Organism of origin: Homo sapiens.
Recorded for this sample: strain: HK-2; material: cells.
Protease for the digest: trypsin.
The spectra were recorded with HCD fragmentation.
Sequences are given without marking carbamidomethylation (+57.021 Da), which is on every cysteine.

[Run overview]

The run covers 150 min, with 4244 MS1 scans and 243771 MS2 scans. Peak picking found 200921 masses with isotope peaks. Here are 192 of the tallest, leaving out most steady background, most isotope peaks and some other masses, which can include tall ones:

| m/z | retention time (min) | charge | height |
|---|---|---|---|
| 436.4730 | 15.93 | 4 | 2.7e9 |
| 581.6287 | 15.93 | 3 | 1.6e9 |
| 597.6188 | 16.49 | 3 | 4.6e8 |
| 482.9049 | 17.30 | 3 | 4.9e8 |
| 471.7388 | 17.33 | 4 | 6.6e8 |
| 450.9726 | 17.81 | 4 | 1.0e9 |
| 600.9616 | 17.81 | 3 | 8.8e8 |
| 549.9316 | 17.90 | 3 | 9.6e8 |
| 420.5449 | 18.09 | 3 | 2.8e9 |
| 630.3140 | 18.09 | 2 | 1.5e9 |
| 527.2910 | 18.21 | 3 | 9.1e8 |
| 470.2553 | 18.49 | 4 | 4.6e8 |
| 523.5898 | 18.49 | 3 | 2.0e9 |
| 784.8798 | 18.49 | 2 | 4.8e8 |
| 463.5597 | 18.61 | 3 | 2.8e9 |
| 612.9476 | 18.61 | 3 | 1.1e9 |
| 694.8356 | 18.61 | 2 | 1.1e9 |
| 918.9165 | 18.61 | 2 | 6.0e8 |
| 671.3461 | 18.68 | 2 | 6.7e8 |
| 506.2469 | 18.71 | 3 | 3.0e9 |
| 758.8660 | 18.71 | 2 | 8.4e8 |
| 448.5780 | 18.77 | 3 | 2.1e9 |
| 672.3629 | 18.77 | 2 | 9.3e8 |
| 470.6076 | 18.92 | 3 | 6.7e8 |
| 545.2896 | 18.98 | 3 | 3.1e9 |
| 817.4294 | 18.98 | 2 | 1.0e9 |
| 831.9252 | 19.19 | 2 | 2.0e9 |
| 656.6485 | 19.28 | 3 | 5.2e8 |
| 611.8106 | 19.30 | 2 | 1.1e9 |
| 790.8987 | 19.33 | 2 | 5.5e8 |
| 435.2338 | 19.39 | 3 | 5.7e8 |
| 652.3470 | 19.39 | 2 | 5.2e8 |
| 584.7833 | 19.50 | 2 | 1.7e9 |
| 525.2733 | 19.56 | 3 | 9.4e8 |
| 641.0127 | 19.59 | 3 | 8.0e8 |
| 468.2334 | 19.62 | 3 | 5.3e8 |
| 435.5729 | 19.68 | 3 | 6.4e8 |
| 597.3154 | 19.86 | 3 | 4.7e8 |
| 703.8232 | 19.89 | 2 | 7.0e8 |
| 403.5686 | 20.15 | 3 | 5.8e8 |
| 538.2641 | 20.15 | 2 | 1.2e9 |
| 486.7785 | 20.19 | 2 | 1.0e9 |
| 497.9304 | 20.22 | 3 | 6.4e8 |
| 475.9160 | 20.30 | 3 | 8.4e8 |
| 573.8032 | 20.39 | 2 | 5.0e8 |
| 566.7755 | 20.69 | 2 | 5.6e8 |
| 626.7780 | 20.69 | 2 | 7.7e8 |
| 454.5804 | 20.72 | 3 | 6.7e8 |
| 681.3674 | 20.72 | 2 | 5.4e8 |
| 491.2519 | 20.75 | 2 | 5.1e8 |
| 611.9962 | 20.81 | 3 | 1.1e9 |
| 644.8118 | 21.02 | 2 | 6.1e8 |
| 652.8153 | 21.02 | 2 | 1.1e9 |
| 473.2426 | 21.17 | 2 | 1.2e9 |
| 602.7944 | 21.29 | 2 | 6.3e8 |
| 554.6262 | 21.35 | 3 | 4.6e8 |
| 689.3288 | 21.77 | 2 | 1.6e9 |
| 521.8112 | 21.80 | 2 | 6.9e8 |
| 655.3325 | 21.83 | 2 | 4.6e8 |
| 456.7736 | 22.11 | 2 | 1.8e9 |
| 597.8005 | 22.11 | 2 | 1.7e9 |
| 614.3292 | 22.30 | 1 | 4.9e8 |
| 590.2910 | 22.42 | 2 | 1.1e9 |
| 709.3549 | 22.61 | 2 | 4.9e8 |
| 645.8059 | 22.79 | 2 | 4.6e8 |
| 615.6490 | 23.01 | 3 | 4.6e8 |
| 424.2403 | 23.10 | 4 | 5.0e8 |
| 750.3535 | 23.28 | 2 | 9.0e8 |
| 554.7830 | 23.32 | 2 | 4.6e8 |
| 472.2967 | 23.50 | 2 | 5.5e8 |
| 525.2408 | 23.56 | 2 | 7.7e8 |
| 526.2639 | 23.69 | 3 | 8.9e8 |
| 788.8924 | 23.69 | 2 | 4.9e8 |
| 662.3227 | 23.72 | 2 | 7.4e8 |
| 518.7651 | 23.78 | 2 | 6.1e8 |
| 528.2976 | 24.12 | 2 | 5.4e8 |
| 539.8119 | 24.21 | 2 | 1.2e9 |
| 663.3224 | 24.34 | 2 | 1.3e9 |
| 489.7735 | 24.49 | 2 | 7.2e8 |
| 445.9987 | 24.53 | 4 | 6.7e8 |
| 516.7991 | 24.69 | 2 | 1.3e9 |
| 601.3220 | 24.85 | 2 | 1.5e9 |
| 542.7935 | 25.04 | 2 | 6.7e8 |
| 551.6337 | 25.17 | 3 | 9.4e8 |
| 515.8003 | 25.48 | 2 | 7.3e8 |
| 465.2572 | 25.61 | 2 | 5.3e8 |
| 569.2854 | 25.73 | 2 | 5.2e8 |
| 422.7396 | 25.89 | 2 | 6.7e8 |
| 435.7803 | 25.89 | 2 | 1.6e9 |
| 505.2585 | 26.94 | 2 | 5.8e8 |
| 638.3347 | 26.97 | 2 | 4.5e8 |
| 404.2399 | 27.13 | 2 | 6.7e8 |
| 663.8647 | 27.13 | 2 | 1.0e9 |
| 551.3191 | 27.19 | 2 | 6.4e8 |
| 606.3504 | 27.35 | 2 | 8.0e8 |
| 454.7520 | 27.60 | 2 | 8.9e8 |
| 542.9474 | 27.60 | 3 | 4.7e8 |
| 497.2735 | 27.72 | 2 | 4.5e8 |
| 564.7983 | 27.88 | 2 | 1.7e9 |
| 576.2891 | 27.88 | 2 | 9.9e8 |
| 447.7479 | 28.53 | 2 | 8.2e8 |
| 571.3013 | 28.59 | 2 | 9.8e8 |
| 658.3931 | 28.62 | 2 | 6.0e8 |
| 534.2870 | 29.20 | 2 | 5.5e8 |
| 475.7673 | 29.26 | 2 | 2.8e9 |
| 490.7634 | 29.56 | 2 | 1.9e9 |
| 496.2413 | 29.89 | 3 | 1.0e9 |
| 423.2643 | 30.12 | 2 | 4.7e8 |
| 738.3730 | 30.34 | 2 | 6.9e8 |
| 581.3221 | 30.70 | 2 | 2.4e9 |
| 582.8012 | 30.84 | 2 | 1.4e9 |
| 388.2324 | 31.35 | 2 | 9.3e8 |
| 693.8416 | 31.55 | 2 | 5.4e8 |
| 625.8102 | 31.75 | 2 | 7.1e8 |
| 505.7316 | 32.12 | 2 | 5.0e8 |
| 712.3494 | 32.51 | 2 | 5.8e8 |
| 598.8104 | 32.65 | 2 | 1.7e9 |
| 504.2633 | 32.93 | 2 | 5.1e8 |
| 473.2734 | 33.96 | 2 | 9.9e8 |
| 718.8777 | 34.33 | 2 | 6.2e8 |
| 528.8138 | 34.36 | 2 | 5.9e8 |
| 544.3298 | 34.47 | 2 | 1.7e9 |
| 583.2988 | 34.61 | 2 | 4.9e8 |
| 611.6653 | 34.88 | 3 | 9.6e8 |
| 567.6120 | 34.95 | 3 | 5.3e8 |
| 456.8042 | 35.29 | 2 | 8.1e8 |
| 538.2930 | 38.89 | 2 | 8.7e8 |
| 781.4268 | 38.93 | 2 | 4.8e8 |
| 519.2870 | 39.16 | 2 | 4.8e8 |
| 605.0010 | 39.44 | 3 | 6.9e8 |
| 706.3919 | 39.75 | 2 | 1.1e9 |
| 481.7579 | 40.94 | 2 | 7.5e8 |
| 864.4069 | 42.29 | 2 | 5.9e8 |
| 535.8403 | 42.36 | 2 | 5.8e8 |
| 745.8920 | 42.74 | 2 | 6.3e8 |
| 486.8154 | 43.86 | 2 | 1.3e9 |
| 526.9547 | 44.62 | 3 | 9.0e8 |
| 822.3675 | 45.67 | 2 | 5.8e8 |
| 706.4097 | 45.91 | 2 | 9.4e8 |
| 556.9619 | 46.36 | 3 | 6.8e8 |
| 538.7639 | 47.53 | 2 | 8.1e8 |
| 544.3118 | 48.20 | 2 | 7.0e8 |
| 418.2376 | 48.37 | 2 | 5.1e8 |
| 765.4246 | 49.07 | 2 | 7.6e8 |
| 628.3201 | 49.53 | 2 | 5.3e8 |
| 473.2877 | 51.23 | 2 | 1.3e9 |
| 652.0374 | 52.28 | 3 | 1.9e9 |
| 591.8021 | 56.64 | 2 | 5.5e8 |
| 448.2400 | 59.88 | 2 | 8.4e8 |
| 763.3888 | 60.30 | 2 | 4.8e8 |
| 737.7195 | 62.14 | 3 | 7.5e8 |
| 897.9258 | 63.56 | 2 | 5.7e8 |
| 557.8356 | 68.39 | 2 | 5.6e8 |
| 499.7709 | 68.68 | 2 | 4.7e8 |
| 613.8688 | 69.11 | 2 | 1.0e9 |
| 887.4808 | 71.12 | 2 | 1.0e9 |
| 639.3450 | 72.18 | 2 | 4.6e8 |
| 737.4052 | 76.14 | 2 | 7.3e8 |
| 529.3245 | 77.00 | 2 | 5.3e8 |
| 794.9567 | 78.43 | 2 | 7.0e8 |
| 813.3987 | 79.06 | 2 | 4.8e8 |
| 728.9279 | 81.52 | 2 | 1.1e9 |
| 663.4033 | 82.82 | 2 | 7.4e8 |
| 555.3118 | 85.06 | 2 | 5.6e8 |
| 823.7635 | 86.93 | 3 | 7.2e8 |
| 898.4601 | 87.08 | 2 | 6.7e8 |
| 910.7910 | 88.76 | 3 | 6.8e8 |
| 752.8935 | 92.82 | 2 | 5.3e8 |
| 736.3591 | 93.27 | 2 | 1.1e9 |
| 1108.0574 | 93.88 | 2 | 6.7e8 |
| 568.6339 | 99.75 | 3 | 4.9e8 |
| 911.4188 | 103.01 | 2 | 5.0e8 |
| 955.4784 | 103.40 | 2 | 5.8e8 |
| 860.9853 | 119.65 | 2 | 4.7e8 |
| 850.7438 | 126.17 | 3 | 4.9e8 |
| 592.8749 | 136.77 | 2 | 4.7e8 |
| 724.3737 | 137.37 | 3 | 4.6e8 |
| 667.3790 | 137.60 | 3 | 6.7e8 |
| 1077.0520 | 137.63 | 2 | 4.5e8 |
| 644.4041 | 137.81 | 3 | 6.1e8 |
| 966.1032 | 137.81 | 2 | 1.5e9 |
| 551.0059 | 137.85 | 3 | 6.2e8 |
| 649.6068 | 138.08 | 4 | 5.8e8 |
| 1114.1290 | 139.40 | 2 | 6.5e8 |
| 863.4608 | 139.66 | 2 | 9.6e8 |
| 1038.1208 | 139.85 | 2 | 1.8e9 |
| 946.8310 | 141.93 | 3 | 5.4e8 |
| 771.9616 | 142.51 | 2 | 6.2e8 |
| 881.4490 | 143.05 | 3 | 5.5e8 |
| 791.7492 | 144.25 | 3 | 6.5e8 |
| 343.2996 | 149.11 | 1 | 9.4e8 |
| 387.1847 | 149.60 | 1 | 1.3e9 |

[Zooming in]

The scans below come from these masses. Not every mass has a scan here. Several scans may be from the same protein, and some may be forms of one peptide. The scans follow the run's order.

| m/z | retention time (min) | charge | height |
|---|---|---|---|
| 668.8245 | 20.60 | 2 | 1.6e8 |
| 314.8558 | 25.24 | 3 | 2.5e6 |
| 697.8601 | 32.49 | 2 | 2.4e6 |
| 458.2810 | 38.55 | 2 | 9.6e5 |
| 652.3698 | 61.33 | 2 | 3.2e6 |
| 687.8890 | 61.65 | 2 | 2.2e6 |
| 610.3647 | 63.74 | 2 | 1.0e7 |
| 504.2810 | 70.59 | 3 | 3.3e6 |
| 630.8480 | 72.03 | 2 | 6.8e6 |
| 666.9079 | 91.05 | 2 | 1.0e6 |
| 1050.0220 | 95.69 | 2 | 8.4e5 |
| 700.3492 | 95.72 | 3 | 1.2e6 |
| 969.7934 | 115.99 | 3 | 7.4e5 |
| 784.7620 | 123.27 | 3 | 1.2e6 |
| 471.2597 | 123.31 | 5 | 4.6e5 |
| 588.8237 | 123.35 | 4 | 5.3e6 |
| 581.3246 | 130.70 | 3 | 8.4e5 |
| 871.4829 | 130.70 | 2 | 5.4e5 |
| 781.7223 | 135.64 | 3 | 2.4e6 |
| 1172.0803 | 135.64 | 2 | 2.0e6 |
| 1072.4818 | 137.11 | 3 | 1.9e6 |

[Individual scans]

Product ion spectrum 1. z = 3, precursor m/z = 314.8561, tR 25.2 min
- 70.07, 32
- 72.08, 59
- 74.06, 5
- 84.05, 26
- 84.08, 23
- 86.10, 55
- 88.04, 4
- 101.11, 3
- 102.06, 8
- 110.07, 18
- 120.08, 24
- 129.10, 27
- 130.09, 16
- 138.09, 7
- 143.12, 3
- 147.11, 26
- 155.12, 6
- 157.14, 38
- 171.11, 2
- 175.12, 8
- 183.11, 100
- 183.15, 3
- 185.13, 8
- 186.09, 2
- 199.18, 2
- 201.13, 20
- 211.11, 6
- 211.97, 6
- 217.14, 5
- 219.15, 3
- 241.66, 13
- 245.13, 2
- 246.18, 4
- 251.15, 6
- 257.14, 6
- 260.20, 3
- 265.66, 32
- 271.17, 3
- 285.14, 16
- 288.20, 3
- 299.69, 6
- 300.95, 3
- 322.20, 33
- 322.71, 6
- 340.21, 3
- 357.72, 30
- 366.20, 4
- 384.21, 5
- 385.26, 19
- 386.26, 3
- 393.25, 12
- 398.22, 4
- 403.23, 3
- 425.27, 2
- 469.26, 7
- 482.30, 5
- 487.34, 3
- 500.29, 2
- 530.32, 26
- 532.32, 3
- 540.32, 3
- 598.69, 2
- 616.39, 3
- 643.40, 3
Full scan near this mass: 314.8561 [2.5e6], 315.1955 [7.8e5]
Peak identities: y1 = 147.11, y1^2 = 74.06, y2 = 246.18, y3 = 393.25, y4 = 530.32, y4^2 = 265.66, y5 = 643.40, y5^2 = 322.20, y6^2 = 357.72, y1-H2O = 129.10, y1-NH3 = 130.09, y4-NH3^2 = 257.14, b2-H2O = 211.11, a1 = 102.06, a2 = 201.13, internal AL-CO = 157.14, internal AL = 185.13, internal LH = 251.15, internal HF = 285.14, internal HFV = 384.21, internal LHF = 398.22, internal ALHF = 469.26, Imm-V = 72.08, Imm-E-H2O = 84.05, Imm-K-NH3 = 84.08, Imm-L/I = 86.10, Imm-K = 101.11, Imm-H = 110.07, Imm-F = 120.08
Top candidate: EVALHFVK
Probability: 0.99

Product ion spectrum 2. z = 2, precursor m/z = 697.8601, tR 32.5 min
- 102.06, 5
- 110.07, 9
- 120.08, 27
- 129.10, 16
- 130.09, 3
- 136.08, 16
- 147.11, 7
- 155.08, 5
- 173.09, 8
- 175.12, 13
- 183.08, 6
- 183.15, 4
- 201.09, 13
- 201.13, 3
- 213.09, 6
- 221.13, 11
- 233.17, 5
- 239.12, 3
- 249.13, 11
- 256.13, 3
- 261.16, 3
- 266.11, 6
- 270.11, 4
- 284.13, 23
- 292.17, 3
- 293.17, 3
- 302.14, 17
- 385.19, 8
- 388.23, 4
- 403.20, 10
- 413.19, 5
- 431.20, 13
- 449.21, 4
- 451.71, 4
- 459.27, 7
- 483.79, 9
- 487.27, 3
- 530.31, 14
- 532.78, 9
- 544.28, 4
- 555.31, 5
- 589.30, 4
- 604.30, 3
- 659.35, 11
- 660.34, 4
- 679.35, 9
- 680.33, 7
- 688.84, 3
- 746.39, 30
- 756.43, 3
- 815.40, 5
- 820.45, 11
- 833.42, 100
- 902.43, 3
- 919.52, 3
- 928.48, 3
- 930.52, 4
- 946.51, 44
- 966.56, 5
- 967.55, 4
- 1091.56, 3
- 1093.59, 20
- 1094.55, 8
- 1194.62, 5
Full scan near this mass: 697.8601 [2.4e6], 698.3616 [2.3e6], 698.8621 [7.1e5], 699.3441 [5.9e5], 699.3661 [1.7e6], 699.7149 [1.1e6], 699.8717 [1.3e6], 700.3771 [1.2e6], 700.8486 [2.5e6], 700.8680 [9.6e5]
Peak identities: y1 = 175.12, y3 = 388.23, y4 = 459.27, y5 = 530.31, y6 = 659.35, y7 = 746.39, y8 = 833.42, y9 = 946.51, y10 = 1093.59, y11 = 1194.62, b2 = 201.09, b3 = 302.14, b4 = 449.21, y9-H2O = 928.48, y11-NH3^2 = 589.30, b2-H2O = 183.08, b3-H2O = 284.13, b4-H2O = 431.20, b5-H2O = 544.28, a1 = 102.06, a2 = 173.09, precursor-H2O^2 = 688.84, internal LS = 201.13, internal TF-CO = 221.13, internal FL-CO = 233.17, internal TF = 249.13, internal FL = 261.16, Imm-F = 120.08
Top candidate: EATFLSSEAANVR
Probability: 0.99

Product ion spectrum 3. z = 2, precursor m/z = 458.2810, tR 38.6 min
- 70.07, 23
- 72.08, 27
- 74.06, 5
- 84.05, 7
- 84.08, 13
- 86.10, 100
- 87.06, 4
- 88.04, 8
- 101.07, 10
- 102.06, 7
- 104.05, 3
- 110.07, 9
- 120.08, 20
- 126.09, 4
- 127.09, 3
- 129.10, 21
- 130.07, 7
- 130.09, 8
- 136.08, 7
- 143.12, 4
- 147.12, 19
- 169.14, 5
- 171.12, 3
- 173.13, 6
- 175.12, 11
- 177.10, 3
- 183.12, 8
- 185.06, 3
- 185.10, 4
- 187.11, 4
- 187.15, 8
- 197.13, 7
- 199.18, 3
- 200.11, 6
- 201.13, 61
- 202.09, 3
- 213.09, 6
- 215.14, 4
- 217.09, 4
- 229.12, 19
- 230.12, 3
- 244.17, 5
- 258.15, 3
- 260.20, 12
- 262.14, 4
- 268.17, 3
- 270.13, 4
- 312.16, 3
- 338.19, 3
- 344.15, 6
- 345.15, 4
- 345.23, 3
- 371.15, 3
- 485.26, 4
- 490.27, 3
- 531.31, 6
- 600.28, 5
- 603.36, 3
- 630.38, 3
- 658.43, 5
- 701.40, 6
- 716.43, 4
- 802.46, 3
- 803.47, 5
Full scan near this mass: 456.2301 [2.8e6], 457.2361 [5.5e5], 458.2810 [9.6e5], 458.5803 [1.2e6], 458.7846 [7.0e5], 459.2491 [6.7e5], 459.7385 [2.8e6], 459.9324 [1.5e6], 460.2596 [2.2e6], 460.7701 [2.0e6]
Peak identities: y1 = 175.12, y3 = 345.23, y4 = 531.31, y5 = 630.38, y7 = 802.46, b2 = 215.14, b2-H2O = 197.13, b3-H2O = 268.17, a2 = 187.15, Imm-V = 72.08, Imm-T = 74.06, Imm-L/I = 86.10
Top candidate: LTAVWVAR
Probability: 0.85

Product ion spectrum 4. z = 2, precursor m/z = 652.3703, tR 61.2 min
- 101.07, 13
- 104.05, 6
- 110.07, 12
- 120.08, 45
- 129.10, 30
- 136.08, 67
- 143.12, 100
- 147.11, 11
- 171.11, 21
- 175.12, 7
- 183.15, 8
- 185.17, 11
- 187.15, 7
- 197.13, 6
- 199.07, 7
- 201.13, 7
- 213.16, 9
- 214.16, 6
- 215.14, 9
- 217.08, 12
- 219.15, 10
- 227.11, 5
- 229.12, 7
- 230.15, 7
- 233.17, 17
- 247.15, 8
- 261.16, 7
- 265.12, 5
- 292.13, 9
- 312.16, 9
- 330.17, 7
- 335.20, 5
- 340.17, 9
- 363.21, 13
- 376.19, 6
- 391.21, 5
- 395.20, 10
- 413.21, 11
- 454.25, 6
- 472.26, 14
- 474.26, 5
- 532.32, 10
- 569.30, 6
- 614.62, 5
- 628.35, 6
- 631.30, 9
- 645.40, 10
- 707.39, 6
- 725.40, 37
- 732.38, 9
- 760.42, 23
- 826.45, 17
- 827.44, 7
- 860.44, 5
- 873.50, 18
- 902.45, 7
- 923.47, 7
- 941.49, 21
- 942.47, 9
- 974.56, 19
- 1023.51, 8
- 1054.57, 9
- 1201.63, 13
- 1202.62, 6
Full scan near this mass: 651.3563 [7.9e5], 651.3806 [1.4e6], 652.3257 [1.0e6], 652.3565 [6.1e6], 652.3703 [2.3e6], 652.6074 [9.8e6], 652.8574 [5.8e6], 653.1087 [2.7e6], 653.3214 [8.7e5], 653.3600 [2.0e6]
Peak identities: y1 = 147.11, y5 = 532.32, y6 = 645.40, y7 = 760.42, y9 = 974.56, b2 = 217.08, b3 = 330.17, y1-H2O = 129.10, b2-H2O = 199.07, b3-H2O = 312.16, b4-H2O = 413.21, Imm-Q = 101.07
Top candidate: ESITLDLGSQIK
Probability: 0.99

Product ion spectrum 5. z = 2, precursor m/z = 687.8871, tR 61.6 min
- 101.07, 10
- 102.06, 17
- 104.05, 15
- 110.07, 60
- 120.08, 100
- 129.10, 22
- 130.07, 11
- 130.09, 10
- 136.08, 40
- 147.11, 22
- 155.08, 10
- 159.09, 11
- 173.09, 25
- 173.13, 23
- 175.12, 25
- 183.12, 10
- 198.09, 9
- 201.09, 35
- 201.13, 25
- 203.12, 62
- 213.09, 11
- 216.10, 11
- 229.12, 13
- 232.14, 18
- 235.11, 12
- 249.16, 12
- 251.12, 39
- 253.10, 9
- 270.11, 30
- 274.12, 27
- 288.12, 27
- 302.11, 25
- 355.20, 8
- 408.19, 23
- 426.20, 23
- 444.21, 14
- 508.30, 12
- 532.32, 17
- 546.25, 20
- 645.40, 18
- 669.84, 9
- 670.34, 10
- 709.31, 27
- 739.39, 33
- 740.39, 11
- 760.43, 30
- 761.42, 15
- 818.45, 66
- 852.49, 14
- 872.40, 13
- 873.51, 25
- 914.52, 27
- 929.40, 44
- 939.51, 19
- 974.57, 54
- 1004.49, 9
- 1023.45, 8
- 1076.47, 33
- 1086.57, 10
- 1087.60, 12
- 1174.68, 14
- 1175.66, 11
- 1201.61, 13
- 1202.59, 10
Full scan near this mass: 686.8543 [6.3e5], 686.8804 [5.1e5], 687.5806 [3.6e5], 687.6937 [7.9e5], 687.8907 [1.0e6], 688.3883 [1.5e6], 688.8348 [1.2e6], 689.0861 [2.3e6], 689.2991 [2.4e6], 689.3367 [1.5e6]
Compared with scan 4, this peptide measures about 71.03 Da heavier. Shared peaks include that scan's y1, y5, y6, y7 and y9. Shifted by that mass: scan 4's b2 to 288.12 (b3 here).
Peak identities: y1 = 147.11, y5 = 532.32, y6 = 645.40, y7 = 760.43, y8 = 873.51, y9 = 974.57, y11 = 1174.68, b2 = 201.09, b3 = 288.12, y1-H2O = 129.10, y1-NH3 = 130.09, b3-H2O = 270.11, a2 = 173.09, Imm-Q = 101.07, Imm-E = 102.06
Top candidate: AESITLDLGSQIK
Probability: 0.99

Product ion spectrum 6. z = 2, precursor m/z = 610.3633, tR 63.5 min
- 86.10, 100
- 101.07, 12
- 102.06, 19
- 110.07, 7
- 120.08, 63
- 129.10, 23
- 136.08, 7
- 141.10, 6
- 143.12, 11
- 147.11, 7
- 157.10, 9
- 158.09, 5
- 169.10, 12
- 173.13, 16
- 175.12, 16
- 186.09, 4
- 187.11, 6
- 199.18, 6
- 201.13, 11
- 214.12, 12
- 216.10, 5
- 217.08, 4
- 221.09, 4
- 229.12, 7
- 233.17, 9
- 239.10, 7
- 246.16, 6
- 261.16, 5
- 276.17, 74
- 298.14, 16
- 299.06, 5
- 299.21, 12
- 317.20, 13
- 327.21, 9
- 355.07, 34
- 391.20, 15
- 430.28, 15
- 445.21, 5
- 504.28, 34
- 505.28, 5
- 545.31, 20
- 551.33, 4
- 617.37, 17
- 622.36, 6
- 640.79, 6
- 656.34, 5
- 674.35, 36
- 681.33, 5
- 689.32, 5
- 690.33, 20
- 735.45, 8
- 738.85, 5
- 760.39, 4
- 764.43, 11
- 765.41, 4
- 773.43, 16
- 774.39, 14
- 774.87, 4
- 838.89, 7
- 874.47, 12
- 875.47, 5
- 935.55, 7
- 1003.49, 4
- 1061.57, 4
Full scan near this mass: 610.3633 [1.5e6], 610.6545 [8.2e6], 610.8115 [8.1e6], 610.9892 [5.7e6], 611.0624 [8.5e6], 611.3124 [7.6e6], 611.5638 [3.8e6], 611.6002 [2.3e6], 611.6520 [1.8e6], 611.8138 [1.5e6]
Peak identities: y1 = 147.11, y4 = 551.33, y5 = 622.36, y6 = 735.45, y8 = 935.55, b2 = 157.10, a2 = 129.10, Imm-L/I = 86.10, Imm-Q = 101.07, Imm-Y = 136.08
Top candidate: VGQSIIAYLQK
Probability: 0.75

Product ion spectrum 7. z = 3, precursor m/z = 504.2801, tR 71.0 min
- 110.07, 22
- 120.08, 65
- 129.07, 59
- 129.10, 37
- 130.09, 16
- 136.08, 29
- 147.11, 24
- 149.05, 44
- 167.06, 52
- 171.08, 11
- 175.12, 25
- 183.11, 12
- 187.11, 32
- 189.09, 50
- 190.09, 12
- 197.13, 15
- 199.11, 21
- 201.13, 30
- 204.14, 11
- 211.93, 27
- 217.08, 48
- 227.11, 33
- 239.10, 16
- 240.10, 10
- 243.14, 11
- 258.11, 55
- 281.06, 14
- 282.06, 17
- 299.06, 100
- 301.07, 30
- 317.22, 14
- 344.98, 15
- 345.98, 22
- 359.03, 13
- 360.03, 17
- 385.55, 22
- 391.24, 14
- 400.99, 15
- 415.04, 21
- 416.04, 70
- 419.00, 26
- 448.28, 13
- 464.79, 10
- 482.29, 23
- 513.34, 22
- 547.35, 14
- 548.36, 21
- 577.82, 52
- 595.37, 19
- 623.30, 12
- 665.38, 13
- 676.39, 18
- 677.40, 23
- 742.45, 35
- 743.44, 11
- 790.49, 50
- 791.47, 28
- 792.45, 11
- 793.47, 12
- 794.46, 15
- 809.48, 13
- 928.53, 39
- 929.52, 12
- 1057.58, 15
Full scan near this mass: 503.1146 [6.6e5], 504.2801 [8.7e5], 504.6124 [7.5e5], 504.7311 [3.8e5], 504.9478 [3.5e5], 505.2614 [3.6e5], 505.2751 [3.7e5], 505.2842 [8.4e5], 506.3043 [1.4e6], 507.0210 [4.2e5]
Peak identities: y1 = 175.12, y4 = 482.29, y5 = 595.37, y6 = 742.45, y8 = 928.53, y9 = 1057.58, y10^2 = 577.82, b2 = 129.07, b3 = 258.11, b3-H2O = 240.10, Imm-H = 110.07, Imm-F = 120.08
Top candidate: GAEVPESVFLHLGR
Probability: 0.99

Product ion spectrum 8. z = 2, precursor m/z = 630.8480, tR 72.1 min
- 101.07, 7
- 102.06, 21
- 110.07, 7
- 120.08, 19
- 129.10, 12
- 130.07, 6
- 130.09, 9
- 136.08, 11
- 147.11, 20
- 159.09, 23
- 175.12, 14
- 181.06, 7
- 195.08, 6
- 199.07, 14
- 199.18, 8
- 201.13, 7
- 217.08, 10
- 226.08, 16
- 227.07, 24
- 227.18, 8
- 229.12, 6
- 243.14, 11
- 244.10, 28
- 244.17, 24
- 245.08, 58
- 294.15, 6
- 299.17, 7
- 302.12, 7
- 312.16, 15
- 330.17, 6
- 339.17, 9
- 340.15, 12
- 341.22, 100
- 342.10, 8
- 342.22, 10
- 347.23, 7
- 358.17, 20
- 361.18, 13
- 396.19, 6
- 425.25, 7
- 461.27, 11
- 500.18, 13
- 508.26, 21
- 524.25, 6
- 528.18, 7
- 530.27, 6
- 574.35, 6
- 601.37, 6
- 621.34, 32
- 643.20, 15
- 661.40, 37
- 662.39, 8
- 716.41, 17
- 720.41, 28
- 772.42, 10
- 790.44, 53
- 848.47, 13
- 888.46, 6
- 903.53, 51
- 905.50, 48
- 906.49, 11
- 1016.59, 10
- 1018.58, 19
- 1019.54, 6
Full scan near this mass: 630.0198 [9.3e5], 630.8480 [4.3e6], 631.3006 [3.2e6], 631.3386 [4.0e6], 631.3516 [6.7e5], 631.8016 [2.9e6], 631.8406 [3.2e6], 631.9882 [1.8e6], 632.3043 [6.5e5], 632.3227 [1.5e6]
Peak identities: y1 = 147.11, y3 = 347.23, y4 = 461.27, y5 = 574.35, y6 = 661.40, y7 = 790.44, y8 = 903.53, b2 = 245.08, b3 = 358.17, y1-H2O = 129.10, y1-NH3 = 130.09, y7-H2O = 772.42, b2-H2O = 227.07, b3-H2O = 340.15, a1 = 102.06, a2 = 217.08, a3 = 330.17
Top candidate: EDILESINSIK
Probability: 0.99

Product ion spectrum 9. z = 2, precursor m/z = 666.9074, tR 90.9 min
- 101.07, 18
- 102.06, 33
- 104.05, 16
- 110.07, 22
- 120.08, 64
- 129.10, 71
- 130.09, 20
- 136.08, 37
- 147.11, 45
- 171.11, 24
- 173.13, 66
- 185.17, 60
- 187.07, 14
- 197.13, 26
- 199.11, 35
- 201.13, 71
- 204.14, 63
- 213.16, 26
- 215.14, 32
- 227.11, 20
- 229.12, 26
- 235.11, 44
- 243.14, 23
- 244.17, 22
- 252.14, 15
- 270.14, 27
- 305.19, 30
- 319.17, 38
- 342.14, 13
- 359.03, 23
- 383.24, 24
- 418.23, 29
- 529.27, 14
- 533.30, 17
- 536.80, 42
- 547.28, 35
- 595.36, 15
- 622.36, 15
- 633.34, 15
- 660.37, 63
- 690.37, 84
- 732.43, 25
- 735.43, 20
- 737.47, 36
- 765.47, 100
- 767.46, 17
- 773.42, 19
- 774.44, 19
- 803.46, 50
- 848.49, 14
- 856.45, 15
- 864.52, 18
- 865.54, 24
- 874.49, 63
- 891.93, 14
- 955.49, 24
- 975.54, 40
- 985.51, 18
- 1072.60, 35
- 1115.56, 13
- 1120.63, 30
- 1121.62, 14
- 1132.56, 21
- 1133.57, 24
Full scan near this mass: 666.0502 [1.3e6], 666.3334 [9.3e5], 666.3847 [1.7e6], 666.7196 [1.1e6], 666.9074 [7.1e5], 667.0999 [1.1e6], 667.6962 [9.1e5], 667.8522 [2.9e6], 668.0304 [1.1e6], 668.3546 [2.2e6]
Peak identities: y1 = 147.11, y5 = 622.36, y6 = 735.43, y10 = 1120.63, b2 = 213.16, y1-H2O = 129.10, y1-NH3 = 130.09, a2 = 185.17, Imm-Q = 101.07, Imm-Y = 136.08
Top candidate: LVGQSIIAYLQK
Probability: 0.90

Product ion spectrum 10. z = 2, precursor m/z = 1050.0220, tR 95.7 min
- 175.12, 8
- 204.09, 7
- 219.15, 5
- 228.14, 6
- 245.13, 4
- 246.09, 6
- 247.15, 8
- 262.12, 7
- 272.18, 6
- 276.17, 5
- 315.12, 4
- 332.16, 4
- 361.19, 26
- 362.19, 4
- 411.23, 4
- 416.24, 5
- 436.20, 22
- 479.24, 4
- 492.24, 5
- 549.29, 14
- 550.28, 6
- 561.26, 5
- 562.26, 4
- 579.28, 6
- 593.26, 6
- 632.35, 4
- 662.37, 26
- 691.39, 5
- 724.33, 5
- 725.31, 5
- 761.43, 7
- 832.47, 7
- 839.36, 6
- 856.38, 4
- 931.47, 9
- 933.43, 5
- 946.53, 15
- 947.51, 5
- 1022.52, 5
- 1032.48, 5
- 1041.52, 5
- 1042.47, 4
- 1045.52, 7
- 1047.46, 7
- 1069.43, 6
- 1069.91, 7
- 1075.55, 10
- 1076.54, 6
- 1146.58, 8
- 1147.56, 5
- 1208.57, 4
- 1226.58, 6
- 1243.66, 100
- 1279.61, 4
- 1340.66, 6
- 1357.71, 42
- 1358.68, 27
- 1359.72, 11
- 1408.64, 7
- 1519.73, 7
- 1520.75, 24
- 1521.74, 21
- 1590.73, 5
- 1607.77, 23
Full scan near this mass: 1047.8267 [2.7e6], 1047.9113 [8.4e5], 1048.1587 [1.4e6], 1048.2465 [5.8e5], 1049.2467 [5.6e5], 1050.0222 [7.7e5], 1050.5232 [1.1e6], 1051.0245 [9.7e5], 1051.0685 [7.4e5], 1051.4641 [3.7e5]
Peak identities: y1 = 175.12, y2 = 276.17, y3 = 436.20, y4 = 549.29, y5 = 662.37, y6 = 761.43, y7 = 832.47, y8 = 946.53, y9 = 1075.55, y10 = 1146.58, y11 = 1243.66, y12 = 1357.71, y13 = 1520.75, y14 = 1607.77, b2 = 247.15, b3 = 361.19, b4 = 492.24, b7 = 856.38, y12-NH3 = 1340.66, y14-NH3 = 1590.73, b5-H2O = 561.26, b6-H2O = 724.33, b6-NH3 = 725.31, b7-NH3 = 839.36, a2 = 219.15, precursor-NH3^2 = 1041.52, internal NM = 246.09, internal FN = 262.12
Top candidate: VFNMSYNPAENAVLLCTR
Probability: 0.99

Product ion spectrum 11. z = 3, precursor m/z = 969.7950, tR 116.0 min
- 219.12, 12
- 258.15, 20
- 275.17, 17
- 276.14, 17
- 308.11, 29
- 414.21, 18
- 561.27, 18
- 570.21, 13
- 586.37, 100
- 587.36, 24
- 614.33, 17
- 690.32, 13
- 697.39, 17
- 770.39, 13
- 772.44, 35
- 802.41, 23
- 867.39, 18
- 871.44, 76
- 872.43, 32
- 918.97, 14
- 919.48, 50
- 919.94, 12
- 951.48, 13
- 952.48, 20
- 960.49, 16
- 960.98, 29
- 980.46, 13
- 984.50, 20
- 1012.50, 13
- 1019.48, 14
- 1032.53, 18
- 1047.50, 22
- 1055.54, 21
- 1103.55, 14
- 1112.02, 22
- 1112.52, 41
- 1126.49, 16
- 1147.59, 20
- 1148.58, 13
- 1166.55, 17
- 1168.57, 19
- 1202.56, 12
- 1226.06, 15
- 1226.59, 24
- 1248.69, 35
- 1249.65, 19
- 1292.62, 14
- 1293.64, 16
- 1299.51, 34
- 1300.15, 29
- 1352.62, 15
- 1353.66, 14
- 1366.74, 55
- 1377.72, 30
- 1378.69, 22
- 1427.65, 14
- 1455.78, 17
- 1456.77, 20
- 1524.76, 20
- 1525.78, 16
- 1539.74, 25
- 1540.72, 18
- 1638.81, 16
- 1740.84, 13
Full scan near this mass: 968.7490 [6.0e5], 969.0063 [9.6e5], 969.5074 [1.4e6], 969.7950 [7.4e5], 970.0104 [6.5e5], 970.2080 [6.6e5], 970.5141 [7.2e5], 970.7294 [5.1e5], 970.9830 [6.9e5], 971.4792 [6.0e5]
Peak identities: y7 = 867.39, y9 = 1126.49, y12 = 1427.65, y16^2 = 918.97, y19^2 = 1047.50, y20^2 = 1112.02, y21^2 = 1168.57, y22^2 = 1226.06, b2 = 308.11, b4 = 570.21, y20^2 isotope = 1112.52
Top candidate: FCFDIEAADRPGVSLTMQAFSEEER isolated at M+2
Probability: 0.90

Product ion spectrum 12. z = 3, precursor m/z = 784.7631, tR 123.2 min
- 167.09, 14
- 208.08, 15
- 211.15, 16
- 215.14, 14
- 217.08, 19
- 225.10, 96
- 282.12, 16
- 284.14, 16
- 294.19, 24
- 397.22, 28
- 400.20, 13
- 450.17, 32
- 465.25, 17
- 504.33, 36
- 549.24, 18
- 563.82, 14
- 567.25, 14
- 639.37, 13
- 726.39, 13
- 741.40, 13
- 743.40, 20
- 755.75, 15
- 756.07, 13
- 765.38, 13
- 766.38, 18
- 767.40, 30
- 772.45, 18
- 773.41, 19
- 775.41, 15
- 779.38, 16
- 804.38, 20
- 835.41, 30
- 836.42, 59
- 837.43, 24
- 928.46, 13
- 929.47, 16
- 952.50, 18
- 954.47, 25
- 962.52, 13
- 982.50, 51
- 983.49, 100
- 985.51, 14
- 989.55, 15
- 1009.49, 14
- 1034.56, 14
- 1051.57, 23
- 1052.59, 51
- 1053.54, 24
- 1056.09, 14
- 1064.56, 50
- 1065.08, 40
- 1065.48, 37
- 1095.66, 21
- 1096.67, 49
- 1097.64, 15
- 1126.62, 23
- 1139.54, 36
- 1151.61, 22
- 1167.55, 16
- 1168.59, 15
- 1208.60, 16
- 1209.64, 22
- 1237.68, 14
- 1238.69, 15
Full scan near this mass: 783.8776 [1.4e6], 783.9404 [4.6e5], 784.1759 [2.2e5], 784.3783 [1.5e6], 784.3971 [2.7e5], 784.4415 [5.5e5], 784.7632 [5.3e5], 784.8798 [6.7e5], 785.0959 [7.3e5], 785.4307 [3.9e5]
Peak identities: y8 = 989.55, y9 = 1126.62, y9^2 = 563.82, y12^2 = 741.40, y16^2 = 962.52, y18^2 = 1064.56, b2 = 225.10, b3 = 282.12, b14^2 = 804.38, b11-H2O = 1208.60
Top candidate: SHGFDTLLQNLHEDLKPLFK
Probability: 0.90

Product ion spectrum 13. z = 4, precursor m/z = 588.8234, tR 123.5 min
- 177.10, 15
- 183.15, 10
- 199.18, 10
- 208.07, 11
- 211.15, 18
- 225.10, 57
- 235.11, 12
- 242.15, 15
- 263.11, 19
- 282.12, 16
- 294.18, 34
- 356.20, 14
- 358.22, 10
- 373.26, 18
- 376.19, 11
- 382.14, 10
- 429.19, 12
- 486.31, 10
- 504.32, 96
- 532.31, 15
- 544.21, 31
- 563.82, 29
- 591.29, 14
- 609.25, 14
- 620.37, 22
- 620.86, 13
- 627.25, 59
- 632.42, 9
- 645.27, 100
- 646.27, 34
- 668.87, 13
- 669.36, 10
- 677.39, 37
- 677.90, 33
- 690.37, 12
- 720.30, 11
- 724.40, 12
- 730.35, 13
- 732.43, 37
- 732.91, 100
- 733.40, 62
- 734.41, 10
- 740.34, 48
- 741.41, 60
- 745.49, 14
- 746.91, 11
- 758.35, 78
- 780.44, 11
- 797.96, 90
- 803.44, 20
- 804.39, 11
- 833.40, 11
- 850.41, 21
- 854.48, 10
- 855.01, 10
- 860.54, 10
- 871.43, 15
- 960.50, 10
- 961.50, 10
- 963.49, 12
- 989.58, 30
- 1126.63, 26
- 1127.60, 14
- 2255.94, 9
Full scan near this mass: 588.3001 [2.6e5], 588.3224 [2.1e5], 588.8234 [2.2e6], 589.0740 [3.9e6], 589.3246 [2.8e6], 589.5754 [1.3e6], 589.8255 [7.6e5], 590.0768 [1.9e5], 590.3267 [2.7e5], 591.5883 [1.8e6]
The same neutral mass as scan 12, in a different charge state and at about the same time. Recurring here: that scan's b2, b3, b14^2, y9, y9^2 and y12^2.
Peak identities: y2 = 294.18, y4 = 504.32, y5 = 632.42, y6 = 745.49, y6^2 = 373.26, y7 = 860.54, y8 = 989.58, y9 = 1126.63, y9^2 = 563.82, y10^2 = 620.37, y11^2 = 677.39, y12^2 = 741.41, y13^2 = 797.96, y13^3 = 532.31, y14^2 = 854.48, b2 = 225.10, b3 = 282.12, b4 = 429.19, b5 = 544.21, b6 = 645.27, b7 = 758.35, b8 = 871.43, b14^2 = 804.39, y4-H2O = 486.31, y11-NH3^2 = 668.87, y12-NH3^2 = 732.91, b6-H2O = 627.25, b7-H2O = 740.34, internal PL-CO = 183.15, internal PL = 211.15, internal FD-CO = 235.11, internal LQ = 242.15, internal FD = 263.11, internal PLF = 358.22, internal HED = 382.14
Top candidate: SHGFDTLLQNLHEDLKPLFK
Probability: 0.99

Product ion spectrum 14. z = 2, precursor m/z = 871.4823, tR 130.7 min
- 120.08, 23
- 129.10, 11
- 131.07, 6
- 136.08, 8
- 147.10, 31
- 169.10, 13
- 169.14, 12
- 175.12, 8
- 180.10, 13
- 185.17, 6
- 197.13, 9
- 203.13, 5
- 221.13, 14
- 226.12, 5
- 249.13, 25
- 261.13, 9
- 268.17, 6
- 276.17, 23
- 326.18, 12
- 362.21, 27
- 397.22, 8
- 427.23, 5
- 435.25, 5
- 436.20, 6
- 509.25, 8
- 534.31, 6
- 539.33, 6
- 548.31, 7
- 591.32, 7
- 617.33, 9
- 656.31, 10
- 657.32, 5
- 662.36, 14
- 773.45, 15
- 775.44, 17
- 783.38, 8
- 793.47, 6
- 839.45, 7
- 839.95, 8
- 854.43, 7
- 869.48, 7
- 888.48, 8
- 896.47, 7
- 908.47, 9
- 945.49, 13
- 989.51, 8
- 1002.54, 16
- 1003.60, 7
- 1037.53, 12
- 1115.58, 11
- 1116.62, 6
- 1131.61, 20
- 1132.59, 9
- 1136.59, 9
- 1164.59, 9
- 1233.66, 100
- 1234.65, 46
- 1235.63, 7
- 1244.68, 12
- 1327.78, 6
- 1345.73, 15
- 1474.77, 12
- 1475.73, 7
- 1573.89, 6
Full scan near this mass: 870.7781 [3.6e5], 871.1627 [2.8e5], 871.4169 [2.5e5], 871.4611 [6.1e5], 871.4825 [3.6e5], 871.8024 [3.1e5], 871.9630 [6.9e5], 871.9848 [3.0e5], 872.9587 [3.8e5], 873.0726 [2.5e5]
Peak identities: y1 = 175.12, y2 = 276.17, y5 = 591.32, y6 = 662.36, y7 = 775.44, y9 = 1002.54, y10 = 1131.61, y11 = 1244.68, y12 = 1345.73, y13 = 1474.77, b2 = 169.10, b3 = 268.17, b4 = 397.22, b8 = 854.43, b12-H2O = 1234.65
Top candidate: APVETLENIIATVDTR
Probability: 0.99

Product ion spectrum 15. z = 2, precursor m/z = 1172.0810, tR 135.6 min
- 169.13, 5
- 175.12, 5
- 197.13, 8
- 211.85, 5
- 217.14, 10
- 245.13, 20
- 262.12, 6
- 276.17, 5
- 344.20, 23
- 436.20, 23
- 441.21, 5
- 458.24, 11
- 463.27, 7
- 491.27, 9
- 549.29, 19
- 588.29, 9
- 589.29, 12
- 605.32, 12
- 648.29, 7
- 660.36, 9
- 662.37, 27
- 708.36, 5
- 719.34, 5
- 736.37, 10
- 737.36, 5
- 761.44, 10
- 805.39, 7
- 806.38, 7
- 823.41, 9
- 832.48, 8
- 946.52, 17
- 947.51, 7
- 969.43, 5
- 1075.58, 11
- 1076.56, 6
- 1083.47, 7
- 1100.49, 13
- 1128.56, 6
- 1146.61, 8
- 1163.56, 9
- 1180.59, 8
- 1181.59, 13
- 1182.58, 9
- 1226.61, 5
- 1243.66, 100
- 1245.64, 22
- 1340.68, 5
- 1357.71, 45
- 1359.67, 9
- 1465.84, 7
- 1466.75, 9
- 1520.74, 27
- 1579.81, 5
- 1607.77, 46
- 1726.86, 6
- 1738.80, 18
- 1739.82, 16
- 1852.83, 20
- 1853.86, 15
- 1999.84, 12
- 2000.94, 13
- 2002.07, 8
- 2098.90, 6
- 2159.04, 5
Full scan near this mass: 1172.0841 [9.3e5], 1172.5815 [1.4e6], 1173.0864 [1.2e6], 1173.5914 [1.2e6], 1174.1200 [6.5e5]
Relative to scan 10, the neutral mass is about 244.12 Da heavier. Recurring here: that scan's y4, y5, y6, y7, y8, y10, y11 and y12. Shifted by that mass: scan 10's b2 to 491.27 (b4 here), b3 to 605.32 (b5 here), b4 to 736.37 (b6 here), b7 to 1100.49 (b9 here).
Peak identities: y1 = 175.12, y2 = 276.17, y3 = 436.20, y4 = 549.29, y5 = 662.37, y6 = 761.44, y7 = 832.48, y8 = 946.52, y9 = 1075.58, y10 = 1146.61, y11 = 1243.66, y12 = 1357.71, b2 = 245.13, b3 = 344.20, b4 = 491.27, b5 = 605.32, b6 = 736.37, b9 = 1100.49, y12-NH3 = 1340.68, b5-NH3 = 588.29, b6-NH3 = 719.34, b7-H2O = 805.39, b8-NH3 = 969.43, b9-NH3 = 1083.47, a2 = 217.14, a4 = 463.27, a6 = 708.36, precursor-NH3^2 = 1163.56, internal PV-CO = 169.13, internal PV = 197.13, internal FN = 262.12, internal PVFN = 458.24, internal PVFNM = 589.29
Top candidate: FPVFNMSYNPAENAVLLCTR
Probability: 0.99

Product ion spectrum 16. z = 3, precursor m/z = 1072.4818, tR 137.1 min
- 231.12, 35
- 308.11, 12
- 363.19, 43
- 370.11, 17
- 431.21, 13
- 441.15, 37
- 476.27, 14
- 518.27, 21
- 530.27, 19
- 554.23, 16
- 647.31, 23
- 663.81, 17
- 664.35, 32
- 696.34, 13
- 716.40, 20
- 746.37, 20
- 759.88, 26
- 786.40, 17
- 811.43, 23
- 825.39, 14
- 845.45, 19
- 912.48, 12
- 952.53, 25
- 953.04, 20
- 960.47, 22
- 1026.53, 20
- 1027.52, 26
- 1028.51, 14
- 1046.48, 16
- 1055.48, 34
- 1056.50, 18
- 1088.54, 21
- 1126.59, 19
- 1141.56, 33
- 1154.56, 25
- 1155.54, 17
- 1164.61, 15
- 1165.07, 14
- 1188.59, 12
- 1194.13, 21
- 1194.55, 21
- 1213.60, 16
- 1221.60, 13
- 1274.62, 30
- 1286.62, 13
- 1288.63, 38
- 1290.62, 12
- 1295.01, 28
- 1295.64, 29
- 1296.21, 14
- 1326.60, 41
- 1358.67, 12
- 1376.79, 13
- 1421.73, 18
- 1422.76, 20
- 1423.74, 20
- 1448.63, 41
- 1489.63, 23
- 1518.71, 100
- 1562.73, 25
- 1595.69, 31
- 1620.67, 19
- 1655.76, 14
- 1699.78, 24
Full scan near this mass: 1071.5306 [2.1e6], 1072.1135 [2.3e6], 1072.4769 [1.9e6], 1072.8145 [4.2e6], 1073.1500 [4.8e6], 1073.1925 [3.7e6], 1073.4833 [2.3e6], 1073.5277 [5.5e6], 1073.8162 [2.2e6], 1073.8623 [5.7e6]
Peak identities: y3 = 363.19, y4 = 476.27, y6 = 664.35, y7 = 811.43, y8 = 912.48, y9 = 1026.53, y10 = 1141.56, y11 = 1288.63, y12 = 1448.63, y13 = 1595.69, b7 = 696.34, b8 = 825.39, b10 = 1055.48, b11 = 1154.56, b13 = 1326.60, b13^2 = 663.81, b14 = 1489.63, b15 = 1620.67
Top candidate: SDGVHTVETEVGDYMFCFDNTFSTISEK
Probability: 0.99

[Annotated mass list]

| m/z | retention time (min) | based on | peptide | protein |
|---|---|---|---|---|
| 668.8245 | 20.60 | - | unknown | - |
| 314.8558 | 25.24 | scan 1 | EVALHFVK | COPA |
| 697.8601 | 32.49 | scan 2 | EATFLSSEAANVR | TNFAIP2 |
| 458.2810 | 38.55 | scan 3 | LTAVWVAR | COPA |
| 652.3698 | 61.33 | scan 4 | ESITLDLGSQIK | TNFAIP2 |
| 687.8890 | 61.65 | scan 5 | AESITLDLGSQIK | TNFAIP2 |
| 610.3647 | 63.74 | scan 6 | VGQSIIAYLQK (uncertain) | COPA, if the peptide is right |
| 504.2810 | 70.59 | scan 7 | GAEVPESVFLHLGR | TNFAIP2 |
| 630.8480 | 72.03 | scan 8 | EDILESINSIK | TMED5 |
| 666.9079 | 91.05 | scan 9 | LVGQSIIAYLQK | COPA |
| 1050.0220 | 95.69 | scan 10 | VFNMSYNPAENAVLLCTR | COPA |
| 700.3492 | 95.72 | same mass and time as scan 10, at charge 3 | VFNMSYNPAENAVLLCTR | COPA |
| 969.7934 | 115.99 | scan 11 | FCFDIEAADRPGVSLTMQAFSEEER isolated at M+2 | ARHGAP10 |
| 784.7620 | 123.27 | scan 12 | SHGFDTLLQNLHEDLKPLFK | TNFAIP2 |
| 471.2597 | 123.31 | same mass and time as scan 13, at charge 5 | SHGFDTLLQNLHEDLKPLFK | TNFAIP2 |
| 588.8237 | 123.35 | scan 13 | SHGFDTLLQNLHEDLKPLFK | TNFAIP2 |
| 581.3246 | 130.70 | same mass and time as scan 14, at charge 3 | APVETLENIIATVDTR | TNFAIP2 |
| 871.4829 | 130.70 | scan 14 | APVETLENIIATVDTR | TNFAIP2 |
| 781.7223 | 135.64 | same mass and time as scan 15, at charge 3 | FPVFNMSYNPAENAVLLCTR | COPA |
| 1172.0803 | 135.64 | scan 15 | FPVFNMSYNPAENAVLLCTR | COPA |
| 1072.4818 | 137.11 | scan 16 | SDGVHTVETEVGDYMFCFDNTFSTISEK | TMED5 |

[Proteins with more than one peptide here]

- Scans 1, 3, 9, 10 and 15: 5 peptides of Coatomer subunit alpha (COPA, P53621). These scans cover residues 363-382, 416-423, 620-631 and 636-643 of its 1224 residues. Scan 6 may belong here too.
- Scans 2, 4, 5, 7, 12, 13 and 14: 6 peptides of Tumor necrosis factor alpha-induced protein 2 (TNFAIP2, Q03169). These scans cover residues 209-222, 317-329, 375-387, 459-478 and 487-502 of its 654 residues.
- Scans 8 and 16: 2 peptides of Transmembrane emp24 domain-containing protein 5 (TMED5, Q9Y3A6). These scans cover residues 91-118 and 154-164 of its 229 residues.